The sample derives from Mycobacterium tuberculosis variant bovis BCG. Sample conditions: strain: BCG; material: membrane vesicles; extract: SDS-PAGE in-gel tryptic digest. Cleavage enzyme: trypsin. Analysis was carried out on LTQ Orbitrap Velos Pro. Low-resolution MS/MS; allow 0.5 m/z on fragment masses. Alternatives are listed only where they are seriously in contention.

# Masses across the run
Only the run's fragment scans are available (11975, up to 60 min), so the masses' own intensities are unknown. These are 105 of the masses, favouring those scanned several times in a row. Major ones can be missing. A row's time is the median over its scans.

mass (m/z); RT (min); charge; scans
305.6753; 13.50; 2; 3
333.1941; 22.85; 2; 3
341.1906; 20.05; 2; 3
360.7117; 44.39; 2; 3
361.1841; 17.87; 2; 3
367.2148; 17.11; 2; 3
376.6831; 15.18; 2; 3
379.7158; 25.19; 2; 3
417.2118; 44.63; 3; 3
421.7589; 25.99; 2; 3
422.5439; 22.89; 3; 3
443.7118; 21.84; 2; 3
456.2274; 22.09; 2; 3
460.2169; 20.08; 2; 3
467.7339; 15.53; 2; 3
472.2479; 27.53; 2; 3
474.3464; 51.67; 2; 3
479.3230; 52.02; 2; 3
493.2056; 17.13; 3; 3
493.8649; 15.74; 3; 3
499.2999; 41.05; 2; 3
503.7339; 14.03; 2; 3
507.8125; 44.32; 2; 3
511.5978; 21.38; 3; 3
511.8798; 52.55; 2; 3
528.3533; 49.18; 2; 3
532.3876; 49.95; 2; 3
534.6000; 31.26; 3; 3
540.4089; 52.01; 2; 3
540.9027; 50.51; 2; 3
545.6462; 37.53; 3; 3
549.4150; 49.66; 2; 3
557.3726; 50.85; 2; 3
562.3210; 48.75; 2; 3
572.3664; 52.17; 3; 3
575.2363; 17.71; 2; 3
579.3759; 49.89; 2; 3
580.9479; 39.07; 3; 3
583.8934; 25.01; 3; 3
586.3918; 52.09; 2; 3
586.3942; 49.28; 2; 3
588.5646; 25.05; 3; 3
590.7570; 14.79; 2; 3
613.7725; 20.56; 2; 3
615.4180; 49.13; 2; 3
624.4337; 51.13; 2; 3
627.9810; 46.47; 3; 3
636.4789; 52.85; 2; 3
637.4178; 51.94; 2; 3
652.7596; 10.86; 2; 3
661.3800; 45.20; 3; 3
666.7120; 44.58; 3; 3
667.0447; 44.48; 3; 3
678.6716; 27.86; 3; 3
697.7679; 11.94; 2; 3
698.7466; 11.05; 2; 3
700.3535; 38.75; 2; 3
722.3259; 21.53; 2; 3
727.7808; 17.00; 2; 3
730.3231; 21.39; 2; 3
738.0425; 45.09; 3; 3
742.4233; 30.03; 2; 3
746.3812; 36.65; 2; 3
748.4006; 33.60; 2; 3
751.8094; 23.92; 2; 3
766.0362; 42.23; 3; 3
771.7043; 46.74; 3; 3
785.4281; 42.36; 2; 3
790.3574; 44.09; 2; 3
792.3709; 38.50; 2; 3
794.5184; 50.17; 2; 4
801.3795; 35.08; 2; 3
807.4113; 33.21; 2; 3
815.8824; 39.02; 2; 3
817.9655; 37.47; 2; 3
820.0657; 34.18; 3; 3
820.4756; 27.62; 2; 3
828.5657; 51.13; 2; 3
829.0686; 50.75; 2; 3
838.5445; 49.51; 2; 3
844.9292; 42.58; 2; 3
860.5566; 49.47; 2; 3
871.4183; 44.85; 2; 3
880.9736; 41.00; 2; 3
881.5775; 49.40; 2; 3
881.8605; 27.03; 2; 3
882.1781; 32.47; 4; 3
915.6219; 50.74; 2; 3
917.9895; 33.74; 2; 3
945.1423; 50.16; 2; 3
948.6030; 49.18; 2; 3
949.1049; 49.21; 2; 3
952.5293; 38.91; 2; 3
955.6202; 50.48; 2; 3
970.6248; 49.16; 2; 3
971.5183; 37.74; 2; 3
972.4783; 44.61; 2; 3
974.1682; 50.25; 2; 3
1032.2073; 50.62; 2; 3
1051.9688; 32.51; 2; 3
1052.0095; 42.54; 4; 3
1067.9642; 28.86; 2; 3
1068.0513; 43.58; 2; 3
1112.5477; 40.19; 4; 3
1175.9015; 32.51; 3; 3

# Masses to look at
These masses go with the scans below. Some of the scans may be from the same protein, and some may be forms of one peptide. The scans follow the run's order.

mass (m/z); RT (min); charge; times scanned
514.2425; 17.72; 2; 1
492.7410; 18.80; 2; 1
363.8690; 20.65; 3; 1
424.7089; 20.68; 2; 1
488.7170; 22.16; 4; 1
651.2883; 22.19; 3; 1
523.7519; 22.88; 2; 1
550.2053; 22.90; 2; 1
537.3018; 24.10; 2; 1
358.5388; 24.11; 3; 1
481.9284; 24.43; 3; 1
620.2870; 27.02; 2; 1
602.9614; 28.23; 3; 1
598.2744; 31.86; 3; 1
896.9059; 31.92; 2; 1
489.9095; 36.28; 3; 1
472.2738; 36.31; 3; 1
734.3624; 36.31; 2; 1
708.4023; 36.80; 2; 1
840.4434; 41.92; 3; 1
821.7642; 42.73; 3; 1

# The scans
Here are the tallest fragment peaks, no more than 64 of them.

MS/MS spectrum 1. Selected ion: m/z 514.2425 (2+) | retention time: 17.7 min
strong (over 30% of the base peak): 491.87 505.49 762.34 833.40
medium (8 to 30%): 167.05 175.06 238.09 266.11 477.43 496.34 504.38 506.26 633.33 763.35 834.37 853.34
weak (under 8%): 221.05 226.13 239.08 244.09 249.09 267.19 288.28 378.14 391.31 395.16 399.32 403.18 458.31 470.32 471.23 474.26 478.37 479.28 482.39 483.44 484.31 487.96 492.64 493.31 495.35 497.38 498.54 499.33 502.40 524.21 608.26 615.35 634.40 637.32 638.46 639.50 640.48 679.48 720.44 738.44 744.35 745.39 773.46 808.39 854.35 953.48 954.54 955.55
Best match: H[Carbamidomethyl]AEEITDR - more likely than not; [Carbamidomethyl]-HAEEITDR - less likely
Positional isomers that this scan does not fully resolve.
Fragment annotation under the best match: p-H2O++ = 505.49, y6 = 762.34, y7 = 833.40, y6 isotope = 763.35, b2 = 266.11, y4 = 504.38, a1 = 167.05, b7 = 853.34, y7 isotope = 834.37, a2 = 238.09, y5 = 633.33, y1 = 175.06, b4 = 524.21, b5 = 637.32, b7 isotope = 854.35, y5 isotope = 634.40, y3 = 391.31, b3 = 395.16, y6-H2O = 744.35, b5 isotope = 638.46, y5-H2O = 615.35, b6 = 738.44

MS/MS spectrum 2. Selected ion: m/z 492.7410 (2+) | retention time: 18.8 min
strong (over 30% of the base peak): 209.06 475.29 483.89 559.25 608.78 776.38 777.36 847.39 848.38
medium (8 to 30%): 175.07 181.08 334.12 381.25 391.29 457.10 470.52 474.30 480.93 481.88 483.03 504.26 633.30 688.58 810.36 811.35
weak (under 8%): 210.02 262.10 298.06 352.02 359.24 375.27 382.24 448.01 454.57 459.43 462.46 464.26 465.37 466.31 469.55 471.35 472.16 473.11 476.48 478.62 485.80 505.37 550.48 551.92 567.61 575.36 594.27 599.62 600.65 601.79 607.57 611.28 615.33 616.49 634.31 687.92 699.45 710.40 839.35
Best match: HAE[Methyl]EITDR - highly likely
Fragment annotation: y6 = 776.38, p-H2O++ = 483.89, y7 = 847.39, b2 = 209.06, y6 isotope = 777.36, y7 isotope = 848.38, y5 = 633.30, b3-H2O = 334.12, b7 = 810.36, y4 = 504.26, y1 = 175.07, y3 = 391.29, a2 = 181.08, b7 isotope = 811.35, b5 = 594.27, y5 isotope = 634.31, y5-H2O = 615.33, y4 isotope = 505.37

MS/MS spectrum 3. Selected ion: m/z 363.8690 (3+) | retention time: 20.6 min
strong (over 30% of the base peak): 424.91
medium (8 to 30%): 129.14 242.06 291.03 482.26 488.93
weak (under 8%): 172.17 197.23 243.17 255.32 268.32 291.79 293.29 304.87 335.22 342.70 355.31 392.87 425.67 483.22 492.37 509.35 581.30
Best match: LKPGIVM[Oxidation]C[Carbamidomethyl]R - almost certain
Fragment annotation: y7++ = 424.91, y3++ or b2 = 242.06, y3 = 482.26, y4++ = 291.03, y8++ = 488.93, b5 = 509.35, b6++ = 304.87, y4 = 581.30, y2 = 335.22, y3 isotope = 483.22

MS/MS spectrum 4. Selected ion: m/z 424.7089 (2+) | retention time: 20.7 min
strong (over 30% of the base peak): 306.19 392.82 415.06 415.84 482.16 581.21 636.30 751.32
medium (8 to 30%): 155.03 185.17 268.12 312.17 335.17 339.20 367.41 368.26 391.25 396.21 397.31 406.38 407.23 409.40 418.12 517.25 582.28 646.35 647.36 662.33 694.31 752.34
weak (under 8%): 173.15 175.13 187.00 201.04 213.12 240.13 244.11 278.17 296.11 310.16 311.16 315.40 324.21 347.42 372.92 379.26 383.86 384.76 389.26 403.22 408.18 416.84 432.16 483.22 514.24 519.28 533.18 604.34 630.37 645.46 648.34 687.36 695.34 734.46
Against scan 3, the neutral mass is about 241.18 Da lighter. Recurring here: that scan's y2, y3 and y4. Moved by the same mass: scan 3's b5 to 268.12 (b3 here).
Best match: PGIVM[Oxidation]C[Carbamidomethyl]R - almost certain
Fragment annotation: y4 = 581.21, p-H2O++ = 415.84, y6 = 751.32, y3 = 482.16, b2 = 155.03, y5 = 694.31, b3 = 268.12, y6 isotope = 752.34, y4 isotope = 582.28, y2 = 335.17, a3 = 240.13, y3 isotope = 483.22, y5 isotope = 695.34, y1 = 175.13, b5 = 514.24

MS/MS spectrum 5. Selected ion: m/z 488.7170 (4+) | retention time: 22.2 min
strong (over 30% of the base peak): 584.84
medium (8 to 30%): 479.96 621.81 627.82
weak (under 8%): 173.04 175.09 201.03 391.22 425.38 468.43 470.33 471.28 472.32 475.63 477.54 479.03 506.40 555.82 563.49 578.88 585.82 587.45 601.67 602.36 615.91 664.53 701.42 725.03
Best match: AESFDEM[Oxidation]RHAEEITDR - almost certain
Fragment annotation: y14+++ = 584.84, y15+++ = 627.82, y15-H2O+++ = 621.81, y11+++ = 468.43, b2 = 201.03, a2 = 173.04

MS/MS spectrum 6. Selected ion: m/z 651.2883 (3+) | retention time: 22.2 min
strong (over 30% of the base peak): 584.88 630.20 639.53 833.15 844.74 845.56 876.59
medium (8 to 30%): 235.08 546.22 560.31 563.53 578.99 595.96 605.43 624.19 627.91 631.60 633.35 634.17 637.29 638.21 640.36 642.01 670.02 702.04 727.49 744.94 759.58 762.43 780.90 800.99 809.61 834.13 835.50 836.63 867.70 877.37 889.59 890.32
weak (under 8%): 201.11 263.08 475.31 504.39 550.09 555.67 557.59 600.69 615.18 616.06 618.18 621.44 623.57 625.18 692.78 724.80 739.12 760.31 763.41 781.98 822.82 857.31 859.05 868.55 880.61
The same neutral mass as scan 5, at another charge and at about the same time. Recurring here: that scan's b2, y14+++ and y15+++.
Best match: AESFDEM[Oxidation]RHAEEITDR - almost certain
Fragment annotation: y14++ = 876.59, y14+++ = 584.88, y13++ = 833.15, b15++ = 889.59, y11++ = 702.04, y12++ = 759.58, y5 = 633.35, b9++ = 560.31, y6 = 762.43, y15+++ = 627.91, b10++ = 595.96, y5 isotope = 634.17, y10++ = 637.29, y6 isotope = 763.41, b2 = 201.11, b12++ = 724.80, y4 = 504.39

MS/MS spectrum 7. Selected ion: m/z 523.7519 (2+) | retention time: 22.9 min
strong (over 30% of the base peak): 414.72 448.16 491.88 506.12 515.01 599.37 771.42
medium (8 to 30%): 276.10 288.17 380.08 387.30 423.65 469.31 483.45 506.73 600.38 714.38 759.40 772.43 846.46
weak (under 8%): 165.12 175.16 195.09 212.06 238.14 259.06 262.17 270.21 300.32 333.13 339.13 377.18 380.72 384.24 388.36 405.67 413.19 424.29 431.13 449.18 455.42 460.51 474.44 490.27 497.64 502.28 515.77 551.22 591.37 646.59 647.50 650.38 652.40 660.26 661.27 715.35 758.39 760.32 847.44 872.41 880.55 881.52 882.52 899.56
Best match: M[Oxidation]QGDPDVLR - almost certain
Fragment annotation: y5 = 599.37, y7 = 771.42, b4 = 448.16, p-H2O++ = 515.01, y7 isotope = 772.43, y5 isotope = 600.38, b2 = 276.10, b7 = 759.40, y3 = 387.30, y6 = 714.38, y2 = 288.17, b6 = 660.26, y2-H2O = 270.21, b4 isotope = 449.18, b7 isotope = 760.32, b2-NH3 = 259.06, b3 = 333.13, y4 = 502.28, y6 isotope = 715.35, b4-NH3 = 431.13, y8 = 899.56, b8 = 872.41, y1 = 175.16, b6 isotope = 661.27, y8-NH3 = 882.52, y3 isotope = 388.36

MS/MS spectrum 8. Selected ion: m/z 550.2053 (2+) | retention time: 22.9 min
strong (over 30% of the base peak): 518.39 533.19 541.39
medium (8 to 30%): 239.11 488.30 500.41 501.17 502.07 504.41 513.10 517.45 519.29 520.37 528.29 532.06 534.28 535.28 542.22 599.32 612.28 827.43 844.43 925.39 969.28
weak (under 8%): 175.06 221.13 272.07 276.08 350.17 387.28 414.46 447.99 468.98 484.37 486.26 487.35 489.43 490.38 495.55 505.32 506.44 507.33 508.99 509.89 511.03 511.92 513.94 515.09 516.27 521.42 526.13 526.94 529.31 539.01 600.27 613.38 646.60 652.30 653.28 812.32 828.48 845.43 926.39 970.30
Best match: no peptide assigned

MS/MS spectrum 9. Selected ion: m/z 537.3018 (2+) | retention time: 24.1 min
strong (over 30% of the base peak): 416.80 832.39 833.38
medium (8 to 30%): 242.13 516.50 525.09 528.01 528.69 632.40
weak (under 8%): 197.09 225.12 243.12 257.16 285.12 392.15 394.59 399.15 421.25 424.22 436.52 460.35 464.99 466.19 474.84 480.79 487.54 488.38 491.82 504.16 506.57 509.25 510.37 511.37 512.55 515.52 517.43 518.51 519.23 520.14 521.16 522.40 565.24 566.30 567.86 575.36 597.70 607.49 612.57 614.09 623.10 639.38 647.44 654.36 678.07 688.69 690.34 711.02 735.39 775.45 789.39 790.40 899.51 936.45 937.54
Against scan 3, this peptide measures about 16.00 Da lighter. Moved by the same mass, divided by the ion's charge: that scan's y4 to 565.24, y7++ to 416.80, y8++ to 480.79.
Best match: LKPGIVMC[Carbamidomethyl]R - almost certain
Fragment annotation: y7 = 832.39, y7++ = 416.80, y7 isotope = 833.38, b2 = 242.13, p-H2O++ = 528.01, y4 = 565.24, y8++ = 480.79, y4 isotope = 566.30

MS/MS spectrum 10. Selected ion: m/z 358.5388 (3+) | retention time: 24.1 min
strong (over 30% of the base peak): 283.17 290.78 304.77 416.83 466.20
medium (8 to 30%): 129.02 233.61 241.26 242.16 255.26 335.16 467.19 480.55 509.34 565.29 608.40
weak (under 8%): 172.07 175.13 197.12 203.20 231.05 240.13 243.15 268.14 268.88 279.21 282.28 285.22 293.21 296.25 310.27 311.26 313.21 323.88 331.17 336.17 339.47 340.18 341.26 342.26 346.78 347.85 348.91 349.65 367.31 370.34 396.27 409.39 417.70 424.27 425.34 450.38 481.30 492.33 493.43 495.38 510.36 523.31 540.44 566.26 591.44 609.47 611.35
Same neutral mass as scan 9, in a different charge state and at about the same time. The peaks in common include that scan's b2, y4, y7++ and y8++.
Best match: LKPGIVMC[Carbamidomethyl]R - almost certain
Fragment annotation: y3 = 466.20, y7++ = 416.83, y4++ = 283.17, b6++ = 304.77, b5 = 509.34, y2 = 335.16, y3++ = 233.61, y4 = 565.29, b2 = 242.16, y3 isotope = 467.19, y8++ = 480.55, b6 = 608.40, b5++ = 255.26, b5-NH3 = 492.33, b5 isotope = 510.36, y4 isotope = 566.26, b6 isotope = 609.47, b4 = 396.27, b5-NH3 isotope = 493.43

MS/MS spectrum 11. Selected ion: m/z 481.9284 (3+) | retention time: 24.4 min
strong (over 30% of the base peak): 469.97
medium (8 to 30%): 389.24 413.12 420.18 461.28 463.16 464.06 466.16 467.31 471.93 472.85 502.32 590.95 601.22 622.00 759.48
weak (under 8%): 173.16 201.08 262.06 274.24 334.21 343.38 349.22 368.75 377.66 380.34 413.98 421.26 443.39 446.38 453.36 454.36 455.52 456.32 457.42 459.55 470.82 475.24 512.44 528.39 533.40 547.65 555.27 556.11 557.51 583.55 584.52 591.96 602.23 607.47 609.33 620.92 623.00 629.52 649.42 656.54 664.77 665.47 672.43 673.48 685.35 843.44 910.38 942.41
Best match: EKQD[Dehydrated]TTSAVLLEK - less likely; EKQDTT[Dehydrated]SAVLLEK - less likely; E[Dehydrated]KQDTTSAVLLEK - less likely; EKQDT[Dehydrated]TSAVLLEK - less likely
Positional isomers that this scan does not fully resolve.
Fragment annotation under the best match: b9++ = 471.93, b4-NH3 = 466.16, b9-H2O++ or b9-NH3++ = 463.16, y4 = 502.32, y3 = 389.24, y7 = 759.48, b8-H2O++ = 413.12, y6 = 672.43, y7++ = 380.34, b6 = 685.35, b10++ = 528.39, y6 isotope = 673.48, b9 = 942.41

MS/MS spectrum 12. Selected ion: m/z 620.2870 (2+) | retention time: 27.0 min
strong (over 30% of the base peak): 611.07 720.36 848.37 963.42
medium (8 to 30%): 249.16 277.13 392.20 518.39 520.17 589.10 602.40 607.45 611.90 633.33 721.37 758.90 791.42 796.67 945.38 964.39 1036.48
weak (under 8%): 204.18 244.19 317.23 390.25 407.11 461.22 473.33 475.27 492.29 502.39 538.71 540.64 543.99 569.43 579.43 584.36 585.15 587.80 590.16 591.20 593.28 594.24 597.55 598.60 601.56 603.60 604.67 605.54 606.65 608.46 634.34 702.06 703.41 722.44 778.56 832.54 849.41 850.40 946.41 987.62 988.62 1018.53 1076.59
Best match: YLDGASN[Deamidated]GAWGK - almost certain
Fragment annotation: y10 = 963.42, y7 = 720.36, p-H2O++ = 611.07, y9 = 848.37, y10 isotope = 964.39, a2 = 249.16, y6 = 633.33, b2 = 277.13, b5 = 520.17, y7 isotope = 721.37, b3 = 392.20, y8 = 791.42, b10 = 1036.48, y5 = 518.39, b6 = 607.45, y10-H2O = 945.38, a5 = 492.29, y3 = 390.25, y9 isotope = 849.41, y7-NH3 = 703.41, y6 isotope = 634.34, b10-H2O = 1018.53, y2 = 204.18, y4 = 461.22, b9 = 850.40, b5-H2O = 502.39, y6++ = 317.23

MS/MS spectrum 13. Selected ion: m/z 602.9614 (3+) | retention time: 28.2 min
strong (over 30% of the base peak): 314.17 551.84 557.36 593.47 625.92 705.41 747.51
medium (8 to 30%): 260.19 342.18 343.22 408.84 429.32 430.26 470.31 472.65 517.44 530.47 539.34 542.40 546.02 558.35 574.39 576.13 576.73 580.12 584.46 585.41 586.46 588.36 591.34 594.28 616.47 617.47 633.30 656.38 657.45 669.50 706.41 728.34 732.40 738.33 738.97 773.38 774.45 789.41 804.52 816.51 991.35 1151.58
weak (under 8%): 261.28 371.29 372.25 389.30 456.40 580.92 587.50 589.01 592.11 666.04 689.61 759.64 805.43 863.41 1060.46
Best match: LGEELYSAQC[Carbamidomethyl]VSRPPT - almost certain
Fragment annotation: b13++ = 747.51, b6 = 705.41, y5 = 557.36, y10++ = 551.84, b11++ = 625.92, y3 = 314.17, y6 = 656.38, y11++ = 633.30, y7 = 816.51, b5 = 542.40, b12++ = 669.50, y7++ = 408.84, y4 = 470.31, b6 isotope = 706.41, y5 isotope = 558.35, b4 = 429.32, y6 isotope = 657.45, b10 = 1151.58, y5-H2O = 539.34, y8++ = 472.65, b8 = 863.41

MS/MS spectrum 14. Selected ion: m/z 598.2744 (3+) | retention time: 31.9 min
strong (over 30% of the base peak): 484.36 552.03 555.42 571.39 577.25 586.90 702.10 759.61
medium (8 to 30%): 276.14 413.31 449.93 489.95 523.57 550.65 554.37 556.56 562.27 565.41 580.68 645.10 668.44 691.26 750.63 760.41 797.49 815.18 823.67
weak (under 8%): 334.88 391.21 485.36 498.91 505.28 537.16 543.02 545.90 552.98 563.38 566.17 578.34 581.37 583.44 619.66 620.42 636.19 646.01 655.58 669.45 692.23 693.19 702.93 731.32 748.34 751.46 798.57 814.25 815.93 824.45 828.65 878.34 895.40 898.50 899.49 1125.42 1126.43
Best match: M[Oxidation]QDNWGFTELAAHTR - almost certain
Fragment annotation: y13++ or b13++ = 759.61, y10++ = 552.03, y5 = 555.42, y12++ = 702.10, y4 = 484.36, y6 = 668.44, y11++ = 645.10, y8++ = 449.93, b13-H2O++ or y13-H2O++ = 750.63, y3 = 413.31, b9-H2O++ = 554.37, b2 or y2 = 276.14, y7 = 797.49, b8-H2O++ = 489.95, y14++ = 823.67, b5 = 691.26, y9++ = 523.57, y8 = 898.50, b6 = 748.34, y4 isotope = 485.36, b9 = 1125.42, y6 isotope = 669.45, y6++ = 334.88, b8++ = 498.91, b7 = 895.40, y7 isotope = 798.57, b7-NH3 = 878.34, b4 = 505.28, b9 isotope = 1126.43, b5 isotope = 692.23, b3 = 391.21, y8 isotope = 899.49, b6-NH3 = 731.32

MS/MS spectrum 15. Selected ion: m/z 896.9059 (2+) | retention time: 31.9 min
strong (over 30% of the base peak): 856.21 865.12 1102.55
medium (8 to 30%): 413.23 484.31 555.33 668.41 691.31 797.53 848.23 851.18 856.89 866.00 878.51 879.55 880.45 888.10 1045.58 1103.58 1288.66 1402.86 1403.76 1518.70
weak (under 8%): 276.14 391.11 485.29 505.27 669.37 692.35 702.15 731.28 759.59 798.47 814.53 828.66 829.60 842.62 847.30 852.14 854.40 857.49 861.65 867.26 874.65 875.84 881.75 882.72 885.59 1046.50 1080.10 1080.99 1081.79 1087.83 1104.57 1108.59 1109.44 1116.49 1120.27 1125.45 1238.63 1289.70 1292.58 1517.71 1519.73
Same neutral mass as scan 14, at another charge and at about the same time. Shared peaks include that scan's b4, b5, b9, y3, y4, y5, y6 and y7.
Best match: M[Oxidation]QDNWGFTELAAHTR - almost certain
Fragment annotation: y10 = 1102.55, y10 isotope = 1103.58, p-H2O++ = 888.10, y5 = 555.33, y4 = 484.31, y6 = 668.41, b5 = 691.31, y12 = 1402.86, y7 = 797.53, y3 = 413.23, y11 = 1288.66, y9 = 1045.58, y12 isotope = 1403.76, y11 isotope = 1289.70, y9 isotope = 1046.50, b3 = 391.11, y6 isotope = 669.37, b4 = 505.27, y4 isotope = 485.29, b5 isotope = 692.35, y7 isotope = 798.47, b6-NH3 = 731.28, b10 = 1238.63, b9 = 1125.45, b11-NH3 = 1292.58

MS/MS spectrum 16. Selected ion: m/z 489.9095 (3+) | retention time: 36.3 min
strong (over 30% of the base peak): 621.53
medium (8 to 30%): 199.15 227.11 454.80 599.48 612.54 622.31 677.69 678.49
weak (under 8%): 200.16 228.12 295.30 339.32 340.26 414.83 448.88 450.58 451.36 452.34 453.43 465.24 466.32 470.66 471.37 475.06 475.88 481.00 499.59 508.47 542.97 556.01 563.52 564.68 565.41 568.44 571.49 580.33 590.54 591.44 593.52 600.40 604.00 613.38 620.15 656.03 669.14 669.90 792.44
Best match: no reliable match

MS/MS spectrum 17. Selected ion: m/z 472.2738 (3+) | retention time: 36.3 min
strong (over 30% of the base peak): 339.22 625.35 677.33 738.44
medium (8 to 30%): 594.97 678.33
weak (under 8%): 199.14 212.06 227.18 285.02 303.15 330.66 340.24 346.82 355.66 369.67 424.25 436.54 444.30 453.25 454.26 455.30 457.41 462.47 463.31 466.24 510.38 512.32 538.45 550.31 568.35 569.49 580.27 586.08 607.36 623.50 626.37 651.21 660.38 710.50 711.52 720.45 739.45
Best match: ILLLDGLPNYQR - almost certain
Fragment annotation: y5++ = 339.22, b7 = 738.44, y5 = 677.33, b6 = 625.35, y10++ = 594.97, y5 isotope = 678.33, b7 isotope = 739.45, b6 isotope = 626.37, b2 = 227.18, b7++ = 369.67, y5-NH3 = 660.38, y4 = 580.27, b7-H2O = 720.45, y9++ = 538.45

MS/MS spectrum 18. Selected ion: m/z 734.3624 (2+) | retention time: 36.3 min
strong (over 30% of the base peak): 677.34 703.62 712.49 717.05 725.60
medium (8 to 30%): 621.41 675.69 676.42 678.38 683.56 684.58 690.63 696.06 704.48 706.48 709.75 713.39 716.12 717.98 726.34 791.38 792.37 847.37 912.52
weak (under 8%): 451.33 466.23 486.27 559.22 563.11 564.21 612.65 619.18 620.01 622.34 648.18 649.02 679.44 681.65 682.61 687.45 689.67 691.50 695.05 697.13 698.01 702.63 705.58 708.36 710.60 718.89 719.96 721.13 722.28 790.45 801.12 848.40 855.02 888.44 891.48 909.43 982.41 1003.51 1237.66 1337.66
Best match: ILLLDGLPNYQR with an iron(III) ion in place of three protons (+52.911 Da) (unlocalised) - about even
Fragment annotation: p-H2O++ = 725.60, y5 = 677.34, p-NH3++ = 726.34, b7 = 791.38, b5 or y10++ = 621.41, b7 isotope = 792.37, y7 = 847.37, y6 = 790.45, y3 = 466.23, b8 = 888.44, y11-NH3 = 1337.66, y7 isotope = 848.40

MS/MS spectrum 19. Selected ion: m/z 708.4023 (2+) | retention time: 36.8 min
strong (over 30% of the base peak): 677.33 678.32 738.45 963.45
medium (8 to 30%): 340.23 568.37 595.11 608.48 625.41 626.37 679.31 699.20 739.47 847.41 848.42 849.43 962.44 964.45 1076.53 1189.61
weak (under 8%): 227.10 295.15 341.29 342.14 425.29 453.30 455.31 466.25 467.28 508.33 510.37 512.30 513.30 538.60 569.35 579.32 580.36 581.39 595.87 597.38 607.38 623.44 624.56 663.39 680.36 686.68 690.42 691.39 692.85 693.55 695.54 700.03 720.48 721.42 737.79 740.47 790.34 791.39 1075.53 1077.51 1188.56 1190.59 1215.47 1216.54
Compared with scan 17, this peptide measures about 0.99 Da heavier. Shared peaks include scan 17's b2, b6, b7 and y10++.
Best match: ILLLDGLPN[Deamidated]YQR - more likely than not; ILLLDGLPNYQ[Deamidated]R - less likely
Positional isomers that this scan does not fully resolve.
Fragment annotation under the best match: y5 = 678.32, b7 = 738.45, y8 = 963.45, y7 = 848.42, y5 isotope = 679.31, b6 = 625.41, y10++ = 595.11, b7 isotope = 739.47, b5 = 568.37, y9 = 1076.53, b3 = 340.23, y8 isotope = 964.45, p-H2O++ = 699.20, y7 isotope = 849.43, b6 isotope = 626.37, y10 = 1189.61, b7-H2O = 720.48, y9 isotope = 1077.51, y6 = 791.39, b2 = 227.10, b6-H2O = 607.38, b5 isotope = 569.35, b4 = 453.30, y10 isotope = 1190.59, y3 = 466.25, a6 = 597.38

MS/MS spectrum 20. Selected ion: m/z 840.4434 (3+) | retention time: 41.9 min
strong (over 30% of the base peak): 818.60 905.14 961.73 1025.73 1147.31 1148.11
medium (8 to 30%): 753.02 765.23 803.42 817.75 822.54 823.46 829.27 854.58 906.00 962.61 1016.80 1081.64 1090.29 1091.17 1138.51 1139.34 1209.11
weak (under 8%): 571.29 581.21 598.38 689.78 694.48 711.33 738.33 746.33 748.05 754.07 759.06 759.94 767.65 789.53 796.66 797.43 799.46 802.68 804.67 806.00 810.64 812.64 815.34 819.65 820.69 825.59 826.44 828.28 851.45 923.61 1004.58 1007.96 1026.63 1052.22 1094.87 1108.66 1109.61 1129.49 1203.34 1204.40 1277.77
Best match: LLNEQLTSELTAINQYFLH[Carbamidomethyl]SK - more likely than not
Fragment annotation: y19++ = 1147.31, y16++ = 961.73, y15++ = 905.14, y17++ = 1025.73, y18++ = 1090.29, y19+++ = 765.23, y17-H2O++ = 1016.80, y14++ = 854.58, y19-NH3++ or y19-H2O++ = 1138.51, b6 = 711.33, b5 = 598.38, y10 = 1277.77, y6 = 851.45

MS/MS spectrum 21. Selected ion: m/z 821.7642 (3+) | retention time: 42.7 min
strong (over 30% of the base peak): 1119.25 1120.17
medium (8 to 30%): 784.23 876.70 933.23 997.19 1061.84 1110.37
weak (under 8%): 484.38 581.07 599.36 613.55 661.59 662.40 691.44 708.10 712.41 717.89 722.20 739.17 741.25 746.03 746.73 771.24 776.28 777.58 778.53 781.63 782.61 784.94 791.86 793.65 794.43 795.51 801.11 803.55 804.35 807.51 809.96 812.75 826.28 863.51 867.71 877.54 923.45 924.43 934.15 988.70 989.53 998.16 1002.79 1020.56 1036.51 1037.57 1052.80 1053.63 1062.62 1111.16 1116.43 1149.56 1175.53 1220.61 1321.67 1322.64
Best match: LLN[Deamidated]EQLTSELTAINQYFLHSK - more likely than not; LLNEQ[Deamidated]LTSELTAINQYFLHSK - less likely
Positional isomers that this scan does not fully resolve.
Fragment annotation under the best match: y19++ = 1119.25, y15++ = 876.70, y17++ = 997.19, y20+++ = 784.23, y16++ = 933.23, y19-H2O++ or y19-NH3++ = 1110.37, y18++ = 1061.84, y8 = 1036.51, y18+++ = 708.10, y6 = 794.43, y9 = 1149.56, y13++ = 782.61, b5 = 599.36, y8 isotope = 1037.57, y6 isotope = 795.51

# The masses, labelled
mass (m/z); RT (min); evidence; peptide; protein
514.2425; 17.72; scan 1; H[Carbamidomethyl]AEEITDR (site uncertain); bfr
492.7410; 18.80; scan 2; HAE[Methyl]EITDR; bfr
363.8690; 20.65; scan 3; LKPGIVM[Oxidation]C[Carbamidomethyl]R; bfr
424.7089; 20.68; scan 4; PGIVM[Oxidation]C[Carbamidomethyl]R; bfr
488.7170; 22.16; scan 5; AESFDEM[Oxidation]RHAEEITDR; bfr
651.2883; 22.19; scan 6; AESFDEM[Oxidation]RHAEEITDR; bfr
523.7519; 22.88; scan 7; M[Oxidation]QGDPDVLR; bfr
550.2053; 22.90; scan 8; unlabelled; -
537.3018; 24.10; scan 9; LKPGIVMC[Carbamidomethyl]R; bfr
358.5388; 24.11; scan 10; LKPGIVMC[Carbamidomethyl]R; bfr
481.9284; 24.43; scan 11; EKQD[Dehydrated]TTSAVLLEK (site uncertain); bfr
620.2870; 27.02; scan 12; YLDGASN[Deamidated]GAWGK; pstS2
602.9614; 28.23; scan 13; LGEELYSAQC[Carbamidomethyl]VSRPPT; bfr
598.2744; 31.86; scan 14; M[Oxidation]QDNWGFTELAAHTR; bfr
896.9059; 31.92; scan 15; M[Oxidation]QDNWGFTELAAHTR; bfr
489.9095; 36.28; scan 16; unlabelled; -
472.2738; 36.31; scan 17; ILLLDGLPNYQR; bfr
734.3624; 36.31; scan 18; ILLLDGLPNYQR with an iron(III) ion in place of three protons (+52.911 Da); the site is not settled (only a guess); bfr, if the peptide is right
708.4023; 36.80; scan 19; ILLLDGLPN[Deamidated]YQR (site uncertain); bfr
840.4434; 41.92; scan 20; LLNEQLTSELTAINQYFLH[Carbamidomethyl]SK (uncertain); bfr, if the peptide is right
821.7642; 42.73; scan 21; LLN[Deamidated]EQLTSELTAINQYFLHSK (site uncertain); bfr

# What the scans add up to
- Scans 1, 2, 3, 4, 5, 6, 7, 9, 10, 11, 13, 14, 15, 17, 19 and 21: 10 peptides of Bacterioferritin BfrA (bfr, P9WPQ9). These scans cover residues 1-73, 101-122 and 144-159 of its 159 residues. Scans 18 and 20 may belong here too.